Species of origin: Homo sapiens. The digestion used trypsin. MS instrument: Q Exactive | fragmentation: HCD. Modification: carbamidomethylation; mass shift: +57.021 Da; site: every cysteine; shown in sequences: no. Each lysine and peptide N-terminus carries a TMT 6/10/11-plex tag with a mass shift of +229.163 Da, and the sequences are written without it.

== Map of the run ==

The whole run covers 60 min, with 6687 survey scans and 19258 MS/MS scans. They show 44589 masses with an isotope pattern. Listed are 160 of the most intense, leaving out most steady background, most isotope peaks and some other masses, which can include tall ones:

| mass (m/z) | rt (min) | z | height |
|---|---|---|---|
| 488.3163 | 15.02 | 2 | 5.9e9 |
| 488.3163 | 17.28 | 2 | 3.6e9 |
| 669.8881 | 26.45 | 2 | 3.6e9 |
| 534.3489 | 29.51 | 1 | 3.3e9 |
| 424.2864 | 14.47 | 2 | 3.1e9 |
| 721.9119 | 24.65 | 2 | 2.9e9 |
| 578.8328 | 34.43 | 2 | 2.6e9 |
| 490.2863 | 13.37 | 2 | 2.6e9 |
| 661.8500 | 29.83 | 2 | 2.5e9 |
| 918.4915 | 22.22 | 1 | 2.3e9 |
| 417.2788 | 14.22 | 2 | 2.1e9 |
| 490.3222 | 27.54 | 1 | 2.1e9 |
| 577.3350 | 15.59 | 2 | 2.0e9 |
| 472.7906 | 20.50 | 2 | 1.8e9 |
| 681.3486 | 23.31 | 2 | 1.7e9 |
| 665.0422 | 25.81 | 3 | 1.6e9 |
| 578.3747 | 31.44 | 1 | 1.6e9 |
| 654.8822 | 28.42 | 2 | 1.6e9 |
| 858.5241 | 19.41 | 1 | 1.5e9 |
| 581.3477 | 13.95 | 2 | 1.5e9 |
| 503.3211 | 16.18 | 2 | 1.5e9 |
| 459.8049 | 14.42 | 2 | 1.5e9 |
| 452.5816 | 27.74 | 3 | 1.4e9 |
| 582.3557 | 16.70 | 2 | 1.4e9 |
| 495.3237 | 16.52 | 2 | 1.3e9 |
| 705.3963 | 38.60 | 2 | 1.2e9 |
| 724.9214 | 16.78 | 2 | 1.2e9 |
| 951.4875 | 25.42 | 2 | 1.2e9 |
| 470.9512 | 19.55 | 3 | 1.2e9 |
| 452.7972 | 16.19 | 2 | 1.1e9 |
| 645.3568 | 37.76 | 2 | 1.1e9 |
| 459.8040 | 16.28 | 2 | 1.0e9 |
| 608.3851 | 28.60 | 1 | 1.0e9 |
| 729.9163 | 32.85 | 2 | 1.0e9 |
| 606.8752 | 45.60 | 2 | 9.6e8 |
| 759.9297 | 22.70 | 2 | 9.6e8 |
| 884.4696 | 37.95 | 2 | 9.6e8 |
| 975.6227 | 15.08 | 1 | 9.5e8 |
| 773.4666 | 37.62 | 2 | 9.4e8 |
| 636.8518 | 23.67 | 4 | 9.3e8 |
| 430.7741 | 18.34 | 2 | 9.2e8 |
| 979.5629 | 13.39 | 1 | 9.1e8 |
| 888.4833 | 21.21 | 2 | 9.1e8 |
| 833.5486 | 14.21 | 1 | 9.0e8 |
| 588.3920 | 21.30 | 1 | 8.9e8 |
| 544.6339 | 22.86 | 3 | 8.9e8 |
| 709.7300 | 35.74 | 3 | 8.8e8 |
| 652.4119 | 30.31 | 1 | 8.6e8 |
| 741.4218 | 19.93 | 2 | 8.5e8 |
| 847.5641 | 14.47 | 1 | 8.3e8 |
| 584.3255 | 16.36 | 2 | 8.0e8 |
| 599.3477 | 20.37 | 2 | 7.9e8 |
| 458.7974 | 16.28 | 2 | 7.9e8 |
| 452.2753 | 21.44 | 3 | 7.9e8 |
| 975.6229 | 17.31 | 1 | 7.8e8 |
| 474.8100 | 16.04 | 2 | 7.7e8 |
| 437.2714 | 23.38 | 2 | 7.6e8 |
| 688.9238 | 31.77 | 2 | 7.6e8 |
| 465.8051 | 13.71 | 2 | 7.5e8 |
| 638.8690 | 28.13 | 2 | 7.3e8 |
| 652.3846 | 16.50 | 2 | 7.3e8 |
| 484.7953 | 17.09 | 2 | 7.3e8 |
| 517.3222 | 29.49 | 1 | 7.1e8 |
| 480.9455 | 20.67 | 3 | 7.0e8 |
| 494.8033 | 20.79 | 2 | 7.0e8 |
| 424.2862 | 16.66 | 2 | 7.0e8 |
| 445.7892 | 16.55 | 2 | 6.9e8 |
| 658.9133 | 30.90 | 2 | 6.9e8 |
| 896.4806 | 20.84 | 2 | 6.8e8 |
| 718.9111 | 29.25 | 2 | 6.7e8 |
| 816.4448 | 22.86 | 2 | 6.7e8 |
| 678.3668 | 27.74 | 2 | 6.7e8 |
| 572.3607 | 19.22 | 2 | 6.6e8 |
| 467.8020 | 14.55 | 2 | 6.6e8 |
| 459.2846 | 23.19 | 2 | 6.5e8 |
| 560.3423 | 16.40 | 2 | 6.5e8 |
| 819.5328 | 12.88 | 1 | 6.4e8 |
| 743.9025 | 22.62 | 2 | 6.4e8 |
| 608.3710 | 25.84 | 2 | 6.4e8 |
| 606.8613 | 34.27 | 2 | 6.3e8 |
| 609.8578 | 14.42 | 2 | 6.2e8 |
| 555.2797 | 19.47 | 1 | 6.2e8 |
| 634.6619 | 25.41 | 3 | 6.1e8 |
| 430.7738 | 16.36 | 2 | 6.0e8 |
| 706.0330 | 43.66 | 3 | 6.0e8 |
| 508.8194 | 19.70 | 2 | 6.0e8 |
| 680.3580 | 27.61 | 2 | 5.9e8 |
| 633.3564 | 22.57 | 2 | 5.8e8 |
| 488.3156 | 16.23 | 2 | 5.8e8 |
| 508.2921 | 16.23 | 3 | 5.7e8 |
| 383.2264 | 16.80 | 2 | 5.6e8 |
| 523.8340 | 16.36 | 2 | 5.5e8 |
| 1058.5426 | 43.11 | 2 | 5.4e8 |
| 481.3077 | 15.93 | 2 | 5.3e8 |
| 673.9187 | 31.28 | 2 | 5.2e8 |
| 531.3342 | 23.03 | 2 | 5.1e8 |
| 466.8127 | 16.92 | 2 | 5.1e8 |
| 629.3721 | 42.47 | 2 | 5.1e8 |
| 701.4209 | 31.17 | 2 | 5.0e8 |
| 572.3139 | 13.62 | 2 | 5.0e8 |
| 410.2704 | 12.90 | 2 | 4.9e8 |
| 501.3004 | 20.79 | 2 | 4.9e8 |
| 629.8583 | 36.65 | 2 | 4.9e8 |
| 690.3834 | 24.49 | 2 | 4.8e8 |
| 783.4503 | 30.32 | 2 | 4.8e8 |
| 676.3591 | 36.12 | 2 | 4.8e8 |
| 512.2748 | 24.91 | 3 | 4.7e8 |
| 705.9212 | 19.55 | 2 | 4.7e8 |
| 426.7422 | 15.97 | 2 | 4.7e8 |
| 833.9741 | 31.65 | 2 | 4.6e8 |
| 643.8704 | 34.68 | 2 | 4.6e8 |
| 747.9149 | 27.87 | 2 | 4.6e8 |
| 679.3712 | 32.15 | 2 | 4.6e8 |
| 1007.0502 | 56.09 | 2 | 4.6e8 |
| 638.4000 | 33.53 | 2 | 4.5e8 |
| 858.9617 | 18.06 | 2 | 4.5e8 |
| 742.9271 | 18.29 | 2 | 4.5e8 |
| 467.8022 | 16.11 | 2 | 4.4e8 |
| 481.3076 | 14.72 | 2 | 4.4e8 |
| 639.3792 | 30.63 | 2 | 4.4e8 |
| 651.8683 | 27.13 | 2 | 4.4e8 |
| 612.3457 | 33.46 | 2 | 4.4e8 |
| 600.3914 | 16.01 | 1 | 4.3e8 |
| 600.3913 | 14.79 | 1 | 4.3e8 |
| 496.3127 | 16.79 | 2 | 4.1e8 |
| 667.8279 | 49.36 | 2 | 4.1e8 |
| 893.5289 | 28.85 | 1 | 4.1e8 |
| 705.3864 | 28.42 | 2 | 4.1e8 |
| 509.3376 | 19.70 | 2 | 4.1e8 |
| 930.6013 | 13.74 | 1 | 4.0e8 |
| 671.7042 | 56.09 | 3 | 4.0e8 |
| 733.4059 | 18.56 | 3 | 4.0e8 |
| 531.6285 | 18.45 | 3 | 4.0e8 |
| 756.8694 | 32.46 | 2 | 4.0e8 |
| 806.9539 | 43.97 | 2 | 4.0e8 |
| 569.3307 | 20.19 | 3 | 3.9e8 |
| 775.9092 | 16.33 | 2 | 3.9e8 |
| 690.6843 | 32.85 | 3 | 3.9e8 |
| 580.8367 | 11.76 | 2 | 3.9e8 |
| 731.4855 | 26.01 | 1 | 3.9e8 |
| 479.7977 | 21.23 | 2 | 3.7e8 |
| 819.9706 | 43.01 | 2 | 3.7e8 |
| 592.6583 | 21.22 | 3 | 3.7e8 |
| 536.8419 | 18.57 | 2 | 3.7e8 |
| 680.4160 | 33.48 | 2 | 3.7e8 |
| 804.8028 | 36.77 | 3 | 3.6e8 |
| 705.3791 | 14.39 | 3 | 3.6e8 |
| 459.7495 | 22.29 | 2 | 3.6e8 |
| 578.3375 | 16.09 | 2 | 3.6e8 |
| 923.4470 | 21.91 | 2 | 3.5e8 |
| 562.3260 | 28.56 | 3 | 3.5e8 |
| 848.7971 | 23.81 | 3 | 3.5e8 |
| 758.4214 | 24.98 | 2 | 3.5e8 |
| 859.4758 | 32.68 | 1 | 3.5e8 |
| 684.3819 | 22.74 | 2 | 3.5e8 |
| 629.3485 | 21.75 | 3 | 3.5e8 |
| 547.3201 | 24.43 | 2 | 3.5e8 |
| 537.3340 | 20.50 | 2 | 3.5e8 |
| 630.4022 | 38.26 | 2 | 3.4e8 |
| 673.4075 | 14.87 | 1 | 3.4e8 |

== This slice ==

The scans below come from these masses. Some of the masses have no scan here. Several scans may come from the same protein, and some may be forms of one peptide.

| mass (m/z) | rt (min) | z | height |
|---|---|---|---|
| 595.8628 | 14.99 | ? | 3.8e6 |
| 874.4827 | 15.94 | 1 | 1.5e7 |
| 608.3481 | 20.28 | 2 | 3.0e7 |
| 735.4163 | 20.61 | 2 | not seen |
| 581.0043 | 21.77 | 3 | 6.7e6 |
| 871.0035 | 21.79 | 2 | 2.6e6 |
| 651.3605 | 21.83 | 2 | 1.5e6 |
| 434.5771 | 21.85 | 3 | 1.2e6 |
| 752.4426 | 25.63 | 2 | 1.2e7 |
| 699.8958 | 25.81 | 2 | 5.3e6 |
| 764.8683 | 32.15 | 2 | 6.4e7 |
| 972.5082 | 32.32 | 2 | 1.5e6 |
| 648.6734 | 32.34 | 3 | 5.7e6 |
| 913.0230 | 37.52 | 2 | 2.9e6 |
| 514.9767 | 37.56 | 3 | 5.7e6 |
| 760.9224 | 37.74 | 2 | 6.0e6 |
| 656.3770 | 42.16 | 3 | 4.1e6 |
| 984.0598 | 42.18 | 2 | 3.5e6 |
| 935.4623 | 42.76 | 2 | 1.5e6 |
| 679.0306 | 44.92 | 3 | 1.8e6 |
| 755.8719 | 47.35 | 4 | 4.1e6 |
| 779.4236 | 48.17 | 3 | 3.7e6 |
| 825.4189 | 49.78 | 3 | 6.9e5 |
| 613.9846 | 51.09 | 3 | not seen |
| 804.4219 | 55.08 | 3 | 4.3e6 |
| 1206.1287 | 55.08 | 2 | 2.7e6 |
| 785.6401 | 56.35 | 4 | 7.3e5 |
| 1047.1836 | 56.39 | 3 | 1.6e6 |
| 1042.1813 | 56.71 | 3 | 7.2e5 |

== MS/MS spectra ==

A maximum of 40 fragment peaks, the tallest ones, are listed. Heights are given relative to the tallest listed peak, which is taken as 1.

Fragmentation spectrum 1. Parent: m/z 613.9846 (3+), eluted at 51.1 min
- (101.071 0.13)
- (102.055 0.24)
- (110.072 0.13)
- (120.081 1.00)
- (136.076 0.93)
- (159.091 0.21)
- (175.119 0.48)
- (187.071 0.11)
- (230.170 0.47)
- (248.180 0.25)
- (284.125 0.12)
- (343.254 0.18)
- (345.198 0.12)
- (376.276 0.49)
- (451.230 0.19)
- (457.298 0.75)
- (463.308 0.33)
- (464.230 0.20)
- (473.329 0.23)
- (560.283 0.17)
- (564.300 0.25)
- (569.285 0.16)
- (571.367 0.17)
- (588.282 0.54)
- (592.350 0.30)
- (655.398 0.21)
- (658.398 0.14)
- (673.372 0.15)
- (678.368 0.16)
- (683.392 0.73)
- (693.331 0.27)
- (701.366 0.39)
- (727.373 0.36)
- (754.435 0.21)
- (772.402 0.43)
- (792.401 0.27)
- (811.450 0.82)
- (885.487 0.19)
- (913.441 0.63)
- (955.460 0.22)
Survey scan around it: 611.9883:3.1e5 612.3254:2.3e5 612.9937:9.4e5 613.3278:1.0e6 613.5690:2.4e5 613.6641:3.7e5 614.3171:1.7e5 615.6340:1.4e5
Rank 1: DENLALYVENQFR
Conf.: high
Peaks accounted for: 101.071 is imm. Q | 102.055 is imm. E | 120.081 is imm. F | 136.076 is imm. Y | 175.119 is y1 | 230.170 is whole tag | 345.198 is b1 | 560.283 is a3 | 588.282 is b3 | 673.372 is a4 | 693.331 is y5 | 701.366 is b4 | 772.402 is b5 | 792.401 is y6 | 885.487 is b6 | 955.460 is y7
Probably co-isolated: LGGPEAGLGEYLFER, 3+, precursor 612.99. Ions: 451.230 is y3 | 457.298 is b3 | 683.392 is b5 | 727.373 is y5 | 811.450 is b7 | 913.441 is y7

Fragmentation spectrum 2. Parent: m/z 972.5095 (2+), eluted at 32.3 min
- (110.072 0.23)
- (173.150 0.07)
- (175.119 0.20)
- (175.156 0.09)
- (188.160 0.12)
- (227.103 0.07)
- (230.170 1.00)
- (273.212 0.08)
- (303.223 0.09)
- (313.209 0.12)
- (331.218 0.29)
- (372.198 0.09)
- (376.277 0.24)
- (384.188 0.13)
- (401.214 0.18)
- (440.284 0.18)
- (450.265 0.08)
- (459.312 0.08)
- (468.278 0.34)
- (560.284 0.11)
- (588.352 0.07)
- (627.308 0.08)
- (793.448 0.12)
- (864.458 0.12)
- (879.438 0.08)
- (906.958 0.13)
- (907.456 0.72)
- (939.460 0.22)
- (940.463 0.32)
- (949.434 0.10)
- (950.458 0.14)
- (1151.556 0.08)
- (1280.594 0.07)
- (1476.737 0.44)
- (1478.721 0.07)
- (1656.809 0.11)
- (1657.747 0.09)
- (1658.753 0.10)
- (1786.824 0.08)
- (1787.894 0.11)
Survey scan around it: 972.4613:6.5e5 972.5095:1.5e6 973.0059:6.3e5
Rank 1: THPVEIFYTPEPER
Conf.: high
Peaks accounted for: 110.072 is imm. H | 175.119 is y1 | 230.170 is whole tag | 303.223 is a1 | 331.218 is b1 | 384.188 is y3-NH3 | 401.214 is y3 | 440.284 is a2 | 450.265 is b2-H2O | 468.278 is b2 | 627.308 is y5 | 793.448 is b5 | 1476.737 is y12

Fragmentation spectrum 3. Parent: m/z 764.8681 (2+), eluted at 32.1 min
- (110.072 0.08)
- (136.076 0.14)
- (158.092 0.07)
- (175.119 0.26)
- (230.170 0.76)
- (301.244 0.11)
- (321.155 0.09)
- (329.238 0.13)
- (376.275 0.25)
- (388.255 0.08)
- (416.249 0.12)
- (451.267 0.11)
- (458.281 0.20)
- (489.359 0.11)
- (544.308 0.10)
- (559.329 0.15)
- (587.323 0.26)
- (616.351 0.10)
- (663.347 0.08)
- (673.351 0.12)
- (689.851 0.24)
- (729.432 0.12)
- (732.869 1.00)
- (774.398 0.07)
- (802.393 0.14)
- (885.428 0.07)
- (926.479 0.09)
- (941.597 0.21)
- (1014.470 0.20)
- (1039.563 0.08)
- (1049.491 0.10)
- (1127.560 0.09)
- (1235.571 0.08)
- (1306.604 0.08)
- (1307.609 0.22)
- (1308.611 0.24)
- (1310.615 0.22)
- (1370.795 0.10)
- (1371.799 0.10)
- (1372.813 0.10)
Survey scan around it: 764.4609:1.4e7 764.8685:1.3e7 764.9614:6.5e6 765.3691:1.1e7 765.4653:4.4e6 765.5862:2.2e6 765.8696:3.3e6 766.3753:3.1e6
Rank 1: WQEEM(ox)ELYR
Conf.: high
Peaks accounted for: 136.076 is imm. Y | 158.092 is y1-NH3 | 175.119 is y1 | 230.170 is whole tag | 321.155 is y2-NH3 | 388.255 is a1 | 416.249 is b1 | 451.267 is y3 | 544.308 is b2 | 663.347 is y5-CH4SO | 673.351 is b3 | 732.869 is prec-CH4SO++ | 774.398 is a4 | 802.393 is b4 | 885.428 is b5-CH4SO | 1014.470 is b6-CH4SO | 1049.491 is y8-CH4SO | 1127.560 is b7-CH4SO

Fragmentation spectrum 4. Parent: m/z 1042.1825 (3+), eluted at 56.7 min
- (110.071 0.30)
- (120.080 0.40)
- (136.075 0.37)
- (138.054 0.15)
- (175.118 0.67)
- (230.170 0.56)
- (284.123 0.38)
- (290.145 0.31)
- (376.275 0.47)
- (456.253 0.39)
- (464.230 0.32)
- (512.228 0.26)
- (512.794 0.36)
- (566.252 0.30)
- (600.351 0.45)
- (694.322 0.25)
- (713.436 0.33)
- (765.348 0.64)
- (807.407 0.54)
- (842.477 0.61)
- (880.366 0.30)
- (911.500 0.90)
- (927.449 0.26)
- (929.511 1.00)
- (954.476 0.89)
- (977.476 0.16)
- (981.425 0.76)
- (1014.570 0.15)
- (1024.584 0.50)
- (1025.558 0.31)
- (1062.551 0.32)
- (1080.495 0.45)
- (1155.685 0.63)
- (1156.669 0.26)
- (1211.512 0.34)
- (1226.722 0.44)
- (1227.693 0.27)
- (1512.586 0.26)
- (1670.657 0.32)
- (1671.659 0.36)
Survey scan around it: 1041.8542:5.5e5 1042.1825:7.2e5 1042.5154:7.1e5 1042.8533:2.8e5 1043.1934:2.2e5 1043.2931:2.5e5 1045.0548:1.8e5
Rank 1: LQELESLIANLGTGDEMVTDQAFEDR with an M+1 precursor
Conf.: fairly high
Peaks accounted for: 120.080 is imm. F | 175.118 is y1 | 230.170 is whole tag | 290.145 is y2 | 566.252 is y4 | 600.351 is b3 | 713.436 is b4 | 765.348 is y6 | 842.477 is b5 | 880.366 is y7 | 911.500 is b6-H2O | 929.511 is b6 | 981.425 is y8 | 1024.584 is b7-H2O | 1025.558 is b7-NH3 | 1080.495 is y9 | 1155.685 is b8 | 1211.512 is y10 | 1226.722 is b9

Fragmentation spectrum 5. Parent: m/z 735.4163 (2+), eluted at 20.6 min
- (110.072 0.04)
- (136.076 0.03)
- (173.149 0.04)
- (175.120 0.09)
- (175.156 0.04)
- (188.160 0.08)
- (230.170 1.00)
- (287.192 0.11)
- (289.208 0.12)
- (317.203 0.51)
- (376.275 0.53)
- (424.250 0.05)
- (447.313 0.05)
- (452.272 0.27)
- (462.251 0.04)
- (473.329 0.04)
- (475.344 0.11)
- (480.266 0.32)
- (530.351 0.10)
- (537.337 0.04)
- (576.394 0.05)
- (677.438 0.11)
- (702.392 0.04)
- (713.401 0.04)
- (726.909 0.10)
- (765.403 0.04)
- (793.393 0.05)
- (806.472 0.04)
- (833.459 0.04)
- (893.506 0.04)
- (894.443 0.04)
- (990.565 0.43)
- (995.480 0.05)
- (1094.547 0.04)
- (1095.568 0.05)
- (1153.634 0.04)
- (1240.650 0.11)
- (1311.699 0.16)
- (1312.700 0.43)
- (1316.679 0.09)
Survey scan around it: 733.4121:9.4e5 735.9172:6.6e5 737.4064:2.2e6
Rank 1: SYPSETTVK
Conf.: high
Peaks accounted for: 136.076 is imm. Y | 230.170 is whole tag | 289.208 is a1 | 317.203 is b1 | 376.275 is y1 | 452.272 is a2 | 462.251 is b2-H2O | 475.344 is y2 | 480.266 is b2 | 576.394 is y3 | 677.438 is y4 | 726.909 is prec-NH3++ | 793.393 is b5 | 806.472 is y5 | 893.506 is y6 | 894.443 is b6 | 990.565 is y7 | 995.480 is b7 | 1094.547 is b8 | 1153.634 is y8

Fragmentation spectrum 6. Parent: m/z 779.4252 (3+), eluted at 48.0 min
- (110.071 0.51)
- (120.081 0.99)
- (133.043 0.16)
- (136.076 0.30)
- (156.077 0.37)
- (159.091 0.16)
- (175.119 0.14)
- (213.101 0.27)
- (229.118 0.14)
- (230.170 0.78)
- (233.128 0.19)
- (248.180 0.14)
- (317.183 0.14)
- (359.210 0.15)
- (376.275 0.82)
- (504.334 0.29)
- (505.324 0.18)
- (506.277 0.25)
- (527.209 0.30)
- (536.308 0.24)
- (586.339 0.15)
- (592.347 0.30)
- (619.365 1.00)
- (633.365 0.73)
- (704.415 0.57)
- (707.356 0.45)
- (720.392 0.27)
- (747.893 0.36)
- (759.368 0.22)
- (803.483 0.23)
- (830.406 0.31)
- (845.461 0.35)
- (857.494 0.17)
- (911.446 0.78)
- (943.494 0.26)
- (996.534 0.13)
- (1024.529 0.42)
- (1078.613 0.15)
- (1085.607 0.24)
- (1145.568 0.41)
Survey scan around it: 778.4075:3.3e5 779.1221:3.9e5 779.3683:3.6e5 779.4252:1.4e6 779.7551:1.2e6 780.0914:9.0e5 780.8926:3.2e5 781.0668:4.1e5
Rank 1: EFLPEGQDIGAFVAEQK
Conf.: high
Peaks accounted for: 120.081 is imm. F | 229.118 is internal DI | 230.170 is whole tag | 359.210 is b1 | 376.275 is y1 | 504.334 is y2 | 506.277 is b2 | 527.209 is internal PEGQD | 619.365 is b3 | 704.415 is y4 | 803.483 is y5 | 845.461 is b5 | 1078.613 is y8 | 1145.568 is b8

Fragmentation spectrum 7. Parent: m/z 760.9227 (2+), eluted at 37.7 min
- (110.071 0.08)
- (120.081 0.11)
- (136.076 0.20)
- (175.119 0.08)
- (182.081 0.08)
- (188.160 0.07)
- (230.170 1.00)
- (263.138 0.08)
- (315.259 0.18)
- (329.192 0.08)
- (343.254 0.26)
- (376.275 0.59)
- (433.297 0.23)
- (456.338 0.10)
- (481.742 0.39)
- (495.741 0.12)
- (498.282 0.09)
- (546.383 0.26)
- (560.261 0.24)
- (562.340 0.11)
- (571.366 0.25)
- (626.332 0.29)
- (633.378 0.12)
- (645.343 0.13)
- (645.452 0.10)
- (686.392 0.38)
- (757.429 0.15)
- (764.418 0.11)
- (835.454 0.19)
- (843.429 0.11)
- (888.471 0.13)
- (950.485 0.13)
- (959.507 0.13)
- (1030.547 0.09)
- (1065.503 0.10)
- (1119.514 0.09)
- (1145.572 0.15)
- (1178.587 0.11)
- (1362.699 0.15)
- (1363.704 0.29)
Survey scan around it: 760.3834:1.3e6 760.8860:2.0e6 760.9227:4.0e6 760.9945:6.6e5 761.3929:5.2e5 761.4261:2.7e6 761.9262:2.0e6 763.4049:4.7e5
Rank 1: LLDDAMAADK
Conf.: high
Peaks accounted for: 230.170 is whole tag | 315.259 is a1 | 343.254 is b1 | 376.275 is y1 | 456.338 is b2 | 562.340 is y3 | 571.366 is b3 | 633.378 is y4 | 686.392 is b4 | 757.429 is b5 | 764.418 is y5 | 835.454 is y6 | 888.471 is b6 | 950.485 is y7 | 959.507 is b7 | 1030.547 is b8 | 1065.503 is y8 | 1145.572 is b9 | 1178.587 is y9

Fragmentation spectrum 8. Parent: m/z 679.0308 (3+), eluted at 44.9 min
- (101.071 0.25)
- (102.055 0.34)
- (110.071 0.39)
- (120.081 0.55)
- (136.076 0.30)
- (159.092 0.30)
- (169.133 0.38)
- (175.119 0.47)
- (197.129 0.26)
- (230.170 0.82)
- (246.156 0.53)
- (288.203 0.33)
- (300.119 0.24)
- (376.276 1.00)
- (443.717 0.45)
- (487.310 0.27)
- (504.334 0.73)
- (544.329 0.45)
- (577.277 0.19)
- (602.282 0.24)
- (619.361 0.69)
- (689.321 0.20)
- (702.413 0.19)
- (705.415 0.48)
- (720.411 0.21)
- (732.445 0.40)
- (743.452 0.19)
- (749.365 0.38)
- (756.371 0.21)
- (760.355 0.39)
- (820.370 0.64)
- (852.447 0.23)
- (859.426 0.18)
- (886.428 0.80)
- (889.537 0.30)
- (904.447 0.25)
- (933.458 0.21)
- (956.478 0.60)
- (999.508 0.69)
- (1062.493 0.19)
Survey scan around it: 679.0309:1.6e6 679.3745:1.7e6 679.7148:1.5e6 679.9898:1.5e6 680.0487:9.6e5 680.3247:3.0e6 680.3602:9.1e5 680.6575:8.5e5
Rank 1: M(ox)EAENLEQLIDQK
Conf.: high
Peaks accounted for: 101.071 is imm. Q | 102.055 is imm. E | 230.170 is whole tag | 376.276 is y1 | 487.310 is y2-NH3 | 504.334 is y2 | 619.361 is y3 | 732.445 is y4 | 756.371 is b5-CH4SO | 820.370 is b5 | 933.458 is b6 | 1062.493 is b7

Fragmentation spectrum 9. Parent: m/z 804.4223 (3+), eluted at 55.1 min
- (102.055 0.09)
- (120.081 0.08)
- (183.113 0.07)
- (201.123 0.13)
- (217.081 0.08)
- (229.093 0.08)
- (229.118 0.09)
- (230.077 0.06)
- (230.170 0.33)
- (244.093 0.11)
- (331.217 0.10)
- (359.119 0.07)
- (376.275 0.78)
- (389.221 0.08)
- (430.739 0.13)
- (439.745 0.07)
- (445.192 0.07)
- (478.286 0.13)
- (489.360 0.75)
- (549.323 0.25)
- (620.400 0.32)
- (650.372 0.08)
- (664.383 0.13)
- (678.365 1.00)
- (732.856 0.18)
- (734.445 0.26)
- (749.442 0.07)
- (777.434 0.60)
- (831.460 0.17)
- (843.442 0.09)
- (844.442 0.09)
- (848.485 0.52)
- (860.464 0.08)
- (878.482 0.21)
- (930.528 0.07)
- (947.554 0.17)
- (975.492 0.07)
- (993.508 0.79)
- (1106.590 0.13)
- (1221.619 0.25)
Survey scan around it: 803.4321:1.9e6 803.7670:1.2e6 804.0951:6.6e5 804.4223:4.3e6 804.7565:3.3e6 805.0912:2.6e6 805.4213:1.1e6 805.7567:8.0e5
Rank 1: TFAEVTDLDNEVNNMLK
Conf.: high
Peaks accounted for: 102.055 is imm. E | 120.081 is imm. F | 183.113 is internal VT-H2O | 201.123 is internal VT | 217.081 is internal TD | 229.093 is internal NN | 229.118 is internal EV | 230.077 is internal DN | 230.170 is whole tag | 244.093 is internal NE | 331.217 is b1 | 359.119 is internal DNE | 376.275 is y1 | 445.192 is internal EVTD | 478.286 is b2 | 489.360 is y2 | 549.323 is b3 | 620.400 is y3 | 650.372 is a4 | 678.365 is b4 | 734.445 is y4 | 749.442 is a5 | 777.434 is b5 | 831.460 is y5-NH3 | 848.485 is y5 | 860.464 is b6-H2O | 878.482 is b6 | 930.528 is y6-NH3 | 947.554 is y6 | 975.492 is b7-H2O | 993.508 is b7 | 1106.590 is b8 | 1221.619 is b9

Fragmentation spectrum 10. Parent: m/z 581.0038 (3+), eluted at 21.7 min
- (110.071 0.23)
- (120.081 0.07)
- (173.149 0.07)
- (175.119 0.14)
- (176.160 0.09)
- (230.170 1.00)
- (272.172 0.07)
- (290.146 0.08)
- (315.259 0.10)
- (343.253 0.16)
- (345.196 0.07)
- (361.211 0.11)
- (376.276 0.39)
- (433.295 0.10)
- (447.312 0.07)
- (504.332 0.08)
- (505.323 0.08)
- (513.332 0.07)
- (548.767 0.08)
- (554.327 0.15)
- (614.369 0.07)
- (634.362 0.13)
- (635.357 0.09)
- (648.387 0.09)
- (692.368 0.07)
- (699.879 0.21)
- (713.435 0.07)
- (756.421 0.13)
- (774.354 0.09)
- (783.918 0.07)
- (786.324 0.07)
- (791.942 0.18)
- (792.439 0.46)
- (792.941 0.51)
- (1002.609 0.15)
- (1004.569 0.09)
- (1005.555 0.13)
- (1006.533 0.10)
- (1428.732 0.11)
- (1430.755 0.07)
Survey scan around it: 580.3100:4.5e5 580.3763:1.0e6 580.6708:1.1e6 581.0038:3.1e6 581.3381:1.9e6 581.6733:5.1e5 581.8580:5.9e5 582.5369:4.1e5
Rank 1: IYEKDEEK
Conf.: high
Peaks accounted for: 230.170 is whole tag | 315.259 is a1 | 343.253 is b1 | 376.276 is y1 | 505.323 is y2 | 554.327 is b5++ | 634.362 is y3 | 635.357 is b3 | 699.879 is y7++

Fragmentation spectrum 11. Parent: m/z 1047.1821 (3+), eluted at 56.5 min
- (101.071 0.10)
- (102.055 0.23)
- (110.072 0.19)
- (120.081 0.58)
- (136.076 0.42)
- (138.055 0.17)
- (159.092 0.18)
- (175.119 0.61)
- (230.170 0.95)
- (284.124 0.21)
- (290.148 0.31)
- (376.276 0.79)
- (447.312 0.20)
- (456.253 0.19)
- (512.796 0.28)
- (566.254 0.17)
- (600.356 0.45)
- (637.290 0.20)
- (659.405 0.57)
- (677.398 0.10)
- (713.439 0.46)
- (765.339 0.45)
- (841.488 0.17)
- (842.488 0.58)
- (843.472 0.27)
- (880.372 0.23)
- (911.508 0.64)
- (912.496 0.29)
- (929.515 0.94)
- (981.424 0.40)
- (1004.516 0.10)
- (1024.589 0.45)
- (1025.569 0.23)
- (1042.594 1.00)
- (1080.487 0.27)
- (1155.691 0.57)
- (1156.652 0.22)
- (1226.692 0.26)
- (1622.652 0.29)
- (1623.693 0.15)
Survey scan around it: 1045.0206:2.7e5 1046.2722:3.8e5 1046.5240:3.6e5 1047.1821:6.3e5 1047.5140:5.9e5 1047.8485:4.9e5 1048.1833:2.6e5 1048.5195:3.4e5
Rank 1: LQELESLIANLGTGDEM(ox)VTDQAFEDR
Conf.: high
Peaks accounted for: 101.071 is imm. Q | 102.055 is imm. E | 120.081 is imm. F | 175.119 is y1 | 230.170 is whole tag | 290.148 is y2 | 566.254 is y4 | 600.356 is b3 | 637.290 is y5 | 713.439 is b4 | 765.339 is y6 | 842.488 is b5 | 880.372 is y7 | 911.508 is b6-H2O | 912.496 is b6-NH3 | 929.515 is b6 | 981.424 is y8 | 1024.589 is b7-H2O | 1025.569 is b7-NH3 | 1042.594 is b7 | 1080.487 is y9 | 1155.691 is b8

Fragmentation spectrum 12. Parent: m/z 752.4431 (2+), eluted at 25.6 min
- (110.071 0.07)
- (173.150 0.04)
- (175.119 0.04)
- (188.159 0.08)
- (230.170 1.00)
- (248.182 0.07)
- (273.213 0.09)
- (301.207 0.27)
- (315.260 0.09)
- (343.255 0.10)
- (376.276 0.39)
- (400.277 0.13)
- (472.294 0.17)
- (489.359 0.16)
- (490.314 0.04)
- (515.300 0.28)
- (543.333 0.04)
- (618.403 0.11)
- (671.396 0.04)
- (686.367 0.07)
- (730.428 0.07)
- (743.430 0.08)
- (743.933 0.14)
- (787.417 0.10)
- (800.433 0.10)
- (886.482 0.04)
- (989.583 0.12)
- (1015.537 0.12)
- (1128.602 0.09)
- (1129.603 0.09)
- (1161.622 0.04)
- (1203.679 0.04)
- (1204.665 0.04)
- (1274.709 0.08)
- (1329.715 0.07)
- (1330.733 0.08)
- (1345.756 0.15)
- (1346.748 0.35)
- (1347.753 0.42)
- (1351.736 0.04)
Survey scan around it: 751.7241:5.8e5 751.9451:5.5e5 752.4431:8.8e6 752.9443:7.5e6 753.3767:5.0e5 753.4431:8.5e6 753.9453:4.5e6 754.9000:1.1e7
Rank 1: LEAQETLNK
Conf.: fairly high
Peaks accounted for: 230.170 is whole tag | 315.260 is a1 | 343.255 is b1 | 376.276 is y1 | 472.294 is b2 | 490.314 is y2 | 543.333 is b3 | 671.396 is b4 | 743.430 is prec-H2O++ | 743.933 is prec-NH3++ | 800.433 is b5 | 1128.602 is b8 | 1129.603 is b8 iso1 | 1161.622 is y8

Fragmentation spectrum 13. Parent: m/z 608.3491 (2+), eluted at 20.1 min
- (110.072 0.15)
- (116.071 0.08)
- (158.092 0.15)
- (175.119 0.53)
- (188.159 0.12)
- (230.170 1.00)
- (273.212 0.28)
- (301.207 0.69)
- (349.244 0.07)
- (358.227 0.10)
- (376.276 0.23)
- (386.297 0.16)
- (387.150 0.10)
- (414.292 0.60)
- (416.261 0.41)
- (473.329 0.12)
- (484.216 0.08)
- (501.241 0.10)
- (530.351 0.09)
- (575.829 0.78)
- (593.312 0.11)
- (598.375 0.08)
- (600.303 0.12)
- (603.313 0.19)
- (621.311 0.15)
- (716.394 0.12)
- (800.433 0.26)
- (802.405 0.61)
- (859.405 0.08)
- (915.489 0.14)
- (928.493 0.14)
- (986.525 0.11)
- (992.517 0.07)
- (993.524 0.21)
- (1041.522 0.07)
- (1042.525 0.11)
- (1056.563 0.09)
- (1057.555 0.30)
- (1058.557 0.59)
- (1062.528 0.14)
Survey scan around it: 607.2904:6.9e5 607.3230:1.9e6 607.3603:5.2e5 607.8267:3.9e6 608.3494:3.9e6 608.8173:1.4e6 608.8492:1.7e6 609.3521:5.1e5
Rank 1: AIPSSDQIR
Conf.: high
Peaks accounted for: 158.092 is y1-NH3 | 175.119 is y1 | 230.170 is whole tag | 273.212 is a1 | 301.207 is b1 | 386.297 is a2 | 387.150 is internal PSSD | 414.292 is b2 | 416.261 is y3 | 598.375 is b4 | 800.433 is b6 | 802.405 is y7 | 915.489 is y8 | 928.493 is b7

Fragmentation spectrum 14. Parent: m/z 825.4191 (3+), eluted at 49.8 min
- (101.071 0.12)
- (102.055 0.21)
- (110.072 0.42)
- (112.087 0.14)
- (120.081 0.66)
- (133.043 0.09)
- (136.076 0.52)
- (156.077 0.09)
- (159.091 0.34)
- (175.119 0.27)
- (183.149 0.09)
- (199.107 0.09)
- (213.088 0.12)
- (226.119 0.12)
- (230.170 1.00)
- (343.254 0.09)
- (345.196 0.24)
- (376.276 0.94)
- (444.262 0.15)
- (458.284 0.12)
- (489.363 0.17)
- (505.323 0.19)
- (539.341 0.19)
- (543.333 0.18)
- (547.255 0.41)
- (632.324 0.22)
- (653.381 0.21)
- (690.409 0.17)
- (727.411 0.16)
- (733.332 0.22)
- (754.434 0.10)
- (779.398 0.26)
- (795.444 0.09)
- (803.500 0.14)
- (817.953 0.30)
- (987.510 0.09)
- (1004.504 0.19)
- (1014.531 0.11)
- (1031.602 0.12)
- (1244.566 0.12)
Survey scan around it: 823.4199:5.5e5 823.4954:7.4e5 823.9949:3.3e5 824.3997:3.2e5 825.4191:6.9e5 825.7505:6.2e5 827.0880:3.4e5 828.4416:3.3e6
Rank 1: CIEFPAGLIDDGETPEAAALR
Conf.: fairly high
Peaks accounted for: 102.055 is imm. E | 112.087 is imm. R-NH3 | 120.081 is imm. F | 133.043 is imm. C(cam) | 175.119 is y1 | 226.119 is internal PAG | 230.170 is whole tag | 632.324 is b3 | 727.411 is y7 | 779.398 is b4 | 1004.504 is b7 | 1014.531 is y10 | 1244.566 is y12

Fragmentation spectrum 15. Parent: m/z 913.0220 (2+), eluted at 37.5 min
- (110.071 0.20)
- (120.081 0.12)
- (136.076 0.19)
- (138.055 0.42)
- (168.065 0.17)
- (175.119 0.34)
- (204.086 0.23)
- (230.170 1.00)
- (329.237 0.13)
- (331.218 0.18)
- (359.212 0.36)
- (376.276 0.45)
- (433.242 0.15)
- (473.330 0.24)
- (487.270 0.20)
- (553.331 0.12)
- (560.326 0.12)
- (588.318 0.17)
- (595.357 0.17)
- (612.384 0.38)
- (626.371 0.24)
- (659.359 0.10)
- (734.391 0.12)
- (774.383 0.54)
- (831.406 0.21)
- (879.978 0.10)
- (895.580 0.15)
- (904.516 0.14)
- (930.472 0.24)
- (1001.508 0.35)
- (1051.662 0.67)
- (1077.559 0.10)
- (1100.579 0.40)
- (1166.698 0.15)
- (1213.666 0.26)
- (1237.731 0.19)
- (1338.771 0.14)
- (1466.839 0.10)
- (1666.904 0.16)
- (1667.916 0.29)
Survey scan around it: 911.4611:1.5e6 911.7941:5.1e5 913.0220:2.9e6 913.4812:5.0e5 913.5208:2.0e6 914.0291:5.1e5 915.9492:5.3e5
Rank 1: EQTADGVAVIPVLQR
Conf.: high
Peaks accounted for: 175.119 is y1 | 230.170 is whole tag | 331.218 is a1 | 359.212 is b1 | 487.270 is b2 | 560.326 is a3 | 588.318 is b3 | 595.357 is y5-NH3 | 612.384 is y5 | 659.359 is b4 | 774.383 is b5 | 831.406 is b6 | 895.580 is y8 | 904.516 is prec-NH3++ | 930.472 is b7 | 1001.508 is b8 | 1051.662 is y10 | 1100.579 is b9 | 1166.698 is y11 | 1213.666 is b10 | 1237.731 is y12 | 1338.771 is y13 | 1466.839 is y14

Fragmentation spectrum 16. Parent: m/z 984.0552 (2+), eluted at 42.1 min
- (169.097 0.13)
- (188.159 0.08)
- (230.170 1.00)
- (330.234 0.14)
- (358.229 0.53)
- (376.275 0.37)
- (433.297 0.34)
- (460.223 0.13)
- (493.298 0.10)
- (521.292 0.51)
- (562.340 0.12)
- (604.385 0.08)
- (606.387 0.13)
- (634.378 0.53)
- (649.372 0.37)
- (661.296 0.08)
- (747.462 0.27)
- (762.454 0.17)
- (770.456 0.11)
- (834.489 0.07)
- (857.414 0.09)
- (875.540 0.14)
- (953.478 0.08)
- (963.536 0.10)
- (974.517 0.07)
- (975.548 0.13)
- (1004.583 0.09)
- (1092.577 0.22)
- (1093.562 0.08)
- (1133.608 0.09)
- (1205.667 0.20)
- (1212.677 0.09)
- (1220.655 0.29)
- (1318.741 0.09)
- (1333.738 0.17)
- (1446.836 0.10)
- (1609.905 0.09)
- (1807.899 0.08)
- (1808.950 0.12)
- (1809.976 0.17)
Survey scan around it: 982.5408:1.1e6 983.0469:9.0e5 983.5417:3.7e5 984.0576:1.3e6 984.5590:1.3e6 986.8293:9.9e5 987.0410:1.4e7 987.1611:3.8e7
Rank 1: QYIISEELISEGK
Conf.: high
Peaks accounted for: 230.170 is whole tag | 330.234 is a1 | 358.229 is b1 | 376.275 is y1 | 433.297 is y2 | 493.298 is a2 | 521.292 is b2 | 562.340 is y3 | 606.387 is a3 | 634.378 is b3 | 649.372 is y4 | 747.462 is b4 | 762.454 is y5 | 834.489 is b5 | 875.540 is y6 | 963.536 is b6 | 975.548 is prec-NH3++ | 1004.583 is y7 | 1092.577 is b7 | 1205.667 is b8 | 1220.655 is y9 | 1318.741 is b9 | 1333.738 is y10 | 1446.836 is y11

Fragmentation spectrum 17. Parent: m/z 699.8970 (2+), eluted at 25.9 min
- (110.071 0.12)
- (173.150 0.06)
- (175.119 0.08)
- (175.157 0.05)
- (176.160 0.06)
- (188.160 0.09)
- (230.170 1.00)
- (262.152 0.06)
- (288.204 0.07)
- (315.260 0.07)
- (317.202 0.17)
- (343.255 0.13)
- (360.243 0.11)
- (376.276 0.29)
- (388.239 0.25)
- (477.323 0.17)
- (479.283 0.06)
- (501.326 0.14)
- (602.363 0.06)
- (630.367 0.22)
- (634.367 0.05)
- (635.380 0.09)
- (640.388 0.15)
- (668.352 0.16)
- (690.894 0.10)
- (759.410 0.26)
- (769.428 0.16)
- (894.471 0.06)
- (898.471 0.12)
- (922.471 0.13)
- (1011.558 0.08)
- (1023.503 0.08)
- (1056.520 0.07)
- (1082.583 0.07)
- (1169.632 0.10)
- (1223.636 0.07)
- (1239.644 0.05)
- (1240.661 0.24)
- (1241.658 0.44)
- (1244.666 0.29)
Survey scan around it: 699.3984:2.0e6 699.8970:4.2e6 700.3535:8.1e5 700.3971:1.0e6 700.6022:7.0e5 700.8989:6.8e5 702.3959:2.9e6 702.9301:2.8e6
Rank 1: SALEEYTK
Conf.: high
Peaks accounted for: 230.170 is whole tag | 317.202 is b1 | 360.243 is a2 | 376.276 is y1 | 388.239 is b2 | 477.323 is y2 | 501.326 is b3 | 630.367 is b4 | 640.388 is y3 | 690.894 is prec-H2O++ | 759.410 is b5 | 769.428 is y4 | 894.471 is a6 | 898.471 is y5 | 922.471 is b6 | 1011.558 is y6 | 1082.583 is y7

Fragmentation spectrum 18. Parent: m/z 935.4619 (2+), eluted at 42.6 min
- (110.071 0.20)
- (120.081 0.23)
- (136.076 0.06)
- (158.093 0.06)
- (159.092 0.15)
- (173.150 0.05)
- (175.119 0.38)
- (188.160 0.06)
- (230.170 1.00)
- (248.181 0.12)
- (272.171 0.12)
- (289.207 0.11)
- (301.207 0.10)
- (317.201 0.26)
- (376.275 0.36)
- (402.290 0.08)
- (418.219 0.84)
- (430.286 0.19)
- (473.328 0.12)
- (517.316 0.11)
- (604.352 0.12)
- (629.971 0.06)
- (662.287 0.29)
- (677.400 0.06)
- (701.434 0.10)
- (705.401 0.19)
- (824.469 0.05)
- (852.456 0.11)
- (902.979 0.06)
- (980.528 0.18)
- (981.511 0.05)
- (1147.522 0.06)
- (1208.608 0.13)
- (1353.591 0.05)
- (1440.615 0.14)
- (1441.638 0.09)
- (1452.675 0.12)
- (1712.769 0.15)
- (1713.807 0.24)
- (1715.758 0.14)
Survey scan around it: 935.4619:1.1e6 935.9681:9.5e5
Rank 1: SISSTFQIDEDGWR
Conf.: high
Peaks accounted for: 120.081 is imm. F | 158.093 is y1-NH3 | 159.092 is imm. W | 175.119 is y1 | 230.170 is whole tag | 289.207 is a1 | 317.201 is b1 | 402.290 is a2 | 418.219 is y3 | 430.286 is b2 | 517.316 is b3 | 604.352 is b4 | 662.287 is y5 | 677.400 is a5 | 705.401 is b5 | 824.469 is a6 | 852.456 is b6 | 980.528 is b7 | 1147.522 is y9-H2O | 1353.591 is y11 | 1440.615 is y12

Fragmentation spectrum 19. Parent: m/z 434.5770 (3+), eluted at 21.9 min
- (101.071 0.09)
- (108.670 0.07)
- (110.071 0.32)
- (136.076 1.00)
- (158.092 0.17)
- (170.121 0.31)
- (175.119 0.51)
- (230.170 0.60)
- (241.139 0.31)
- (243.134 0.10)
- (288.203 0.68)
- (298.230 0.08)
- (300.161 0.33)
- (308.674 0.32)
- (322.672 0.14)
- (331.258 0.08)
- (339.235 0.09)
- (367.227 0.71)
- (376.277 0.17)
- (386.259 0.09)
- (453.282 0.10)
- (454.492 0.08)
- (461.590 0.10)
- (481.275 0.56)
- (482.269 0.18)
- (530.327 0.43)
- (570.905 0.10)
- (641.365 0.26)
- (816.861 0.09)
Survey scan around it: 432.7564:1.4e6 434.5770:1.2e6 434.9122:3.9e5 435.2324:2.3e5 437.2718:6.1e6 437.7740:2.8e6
Rank 1: HNYQLELR
Conf.: high
Peaks accounted for: 101.071 is imm. Q | 110.071 is imm. H | 136.076 is imm. Y | 158.092 is y1-NH3 | 175.119 is y1 | 230.170 is whole tag | 241.139 is b2++ | 243.134 is internal LE | 288.203 is y2 | 322.672 is b3++ | 339.235 is a1 | 367.227 is b1 | 453.282 is a2 | 481.275 is b2 | 530.327 is y4 | 641.365 is y5-NH3

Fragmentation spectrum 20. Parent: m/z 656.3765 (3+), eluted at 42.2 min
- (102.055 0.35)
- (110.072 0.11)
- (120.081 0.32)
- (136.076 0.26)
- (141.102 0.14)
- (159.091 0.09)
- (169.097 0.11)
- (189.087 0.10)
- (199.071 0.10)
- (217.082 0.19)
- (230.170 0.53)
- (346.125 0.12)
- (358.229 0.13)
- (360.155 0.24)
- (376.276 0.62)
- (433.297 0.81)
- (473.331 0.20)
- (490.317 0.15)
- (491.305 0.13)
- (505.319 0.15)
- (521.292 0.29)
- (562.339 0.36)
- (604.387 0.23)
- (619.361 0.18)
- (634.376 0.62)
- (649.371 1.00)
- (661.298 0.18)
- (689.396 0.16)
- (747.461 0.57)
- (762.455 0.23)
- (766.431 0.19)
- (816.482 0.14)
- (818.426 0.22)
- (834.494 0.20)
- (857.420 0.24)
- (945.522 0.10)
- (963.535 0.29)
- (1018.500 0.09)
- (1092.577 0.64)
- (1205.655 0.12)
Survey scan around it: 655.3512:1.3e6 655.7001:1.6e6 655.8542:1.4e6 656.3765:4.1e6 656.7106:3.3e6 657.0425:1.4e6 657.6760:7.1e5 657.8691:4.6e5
The same neutral mass as scan 16, in a different charge state and at about the same time. Shared peaks include scan 16's b6, b7, b8, y1, y2, y3, y4 and y5.
Rank 1: QYIISEELISEGK
Conf.: high
Peaks accounted for: 102.055 is imm. E | 136.076 is imm. Y | 189.087 is internal SE-CO | 199.071 is internal SE-H2O | 217.082 is internal SE | 230.170 is whole tag | 346.125 is internal SEE | 358.229 is b1 | 376.276 is y1 | 433.297 is y2 | 521.292 is b2 | 562.339 is y3 | 634.376 is b3 | 649.371 is y4 | 747.461 is b4 | 762.455 is y5 | 816.482 is b5-H2O | 834.494 is b5 | 945.522 is b6-H2O | 963.535 is b6 | 1092.577 is b7 | 1205.655 is b8

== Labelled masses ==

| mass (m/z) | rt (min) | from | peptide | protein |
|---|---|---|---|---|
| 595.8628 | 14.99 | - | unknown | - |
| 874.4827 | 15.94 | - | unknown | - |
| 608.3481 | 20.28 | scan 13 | AIPSSDQIR | LMAN1 |
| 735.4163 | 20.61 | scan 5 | SYPSETTVK | LAMC1 |
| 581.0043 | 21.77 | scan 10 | IYEKDEEK | GLOD4 |
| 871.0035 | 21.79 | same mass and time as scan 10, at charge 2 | IYEKDEEK | GLOD4 |
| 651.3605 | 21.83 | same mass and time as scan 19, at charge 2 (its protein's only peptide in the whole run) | HNYQLELR | HLA-DQB1 (rests on one peptide) |
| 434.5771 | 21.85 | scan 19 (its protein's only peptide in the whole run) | HNYQLELR | HLA-DQB1 (rests on one peptide) |
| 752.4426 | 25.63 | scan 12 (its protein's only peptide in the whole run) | LEAQETLNK | GOLIM4 (rests on one peptide) |
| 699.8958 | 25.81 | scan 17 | SALEEYTK | APOA1 |
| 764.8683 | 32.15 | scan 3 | WQEEM(ox)ELYR | APOA1 |
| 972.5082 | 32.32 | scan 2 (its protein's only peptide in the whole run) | THPVEIFYTPEPER | DHX15 (rests on one peptide) |
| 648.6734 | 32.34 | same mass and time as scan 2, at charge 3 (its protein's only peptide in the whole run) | THPVEIFYTPEPER | DHX15 (rests on one peptide) |
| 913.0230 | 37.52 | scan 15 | EQTADGVAVIPVLQR | NUDT5 |
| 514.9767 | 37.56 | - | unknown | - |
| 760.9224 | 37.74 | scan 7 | LLDDAMAADK | GLOD4 |
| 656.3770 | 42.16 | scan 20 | QYIISEELISEGK | NUDT5 |
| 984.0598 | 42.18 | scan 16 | QYIISEELISEGK | NUDT5 |
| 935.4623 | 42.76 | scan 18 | SISSTFQIDEDGWR | LAMC1 |
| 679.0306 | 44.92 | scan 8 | M(ox)EAENLEQLIDQK | LAMC1 |
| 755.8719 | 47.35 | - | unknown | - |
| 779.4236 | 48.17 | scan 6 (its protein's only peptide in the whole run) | EFLPEGQDIGAFVAEQK | EIF4G1 (rests on one peptide) |
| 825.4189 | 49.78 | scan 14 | CIEFPAGLIDDGETPEAAALR | NUDT5 |
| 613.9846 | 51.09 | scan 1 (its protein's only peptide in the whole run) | DENLALYVENQFR | TFRC (rests on one peptide) |
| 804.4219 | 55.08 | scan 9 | TFAEVTDLDNEVNNMLK | LAMC1 |
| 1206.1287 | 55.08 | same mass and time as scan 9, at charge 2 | TFAEVTDLDNEVNNMLK | LAMC1 |
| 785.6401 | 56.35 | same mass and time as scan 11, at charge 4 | LQELESLIANLGTGDEM(ox)VTDQAFEDR | LAMC1 |
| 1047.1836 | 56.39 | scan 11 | LQELESLIANLGTGDEM(ox)VTDQAFEDR | LAMC1 |
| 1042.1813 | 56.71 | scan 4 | LQELESLIANLGTGDEMVTDQAFEDR with an M+1 precursor | LAMC1 |

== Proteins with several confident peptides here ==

- Scans 3 and 17: 2 peptides of Apolipoprotein A-I (APOA1, P02647). These scans cover residues 132-140 and 255-262 of its 267 residues.
- Scans 4, 5, 8, 9, 11 and 18: 5 peptides of Laminin subunit gamma-1 (LAMC1, P11047). These scans cover residues 514-527, 614-622, 1049-1074, 1291-1303 and 1450-1466 of its 1609 residues.
- Scans 7 and 10: 2 peptides of Glyoxalase domain-containing protein 4 (GLOD4, Q9HC38). These scans cover residues 178-185 and 289-298 of its 313 residues.
- Scans 14, 15, 16 and 20: 3 peptides of ADP-sugar pyrophosphatase (NUDT5, Q9UKK9). These scans cover residues 15-27, 56-70 and 91-111 of its 219 residues.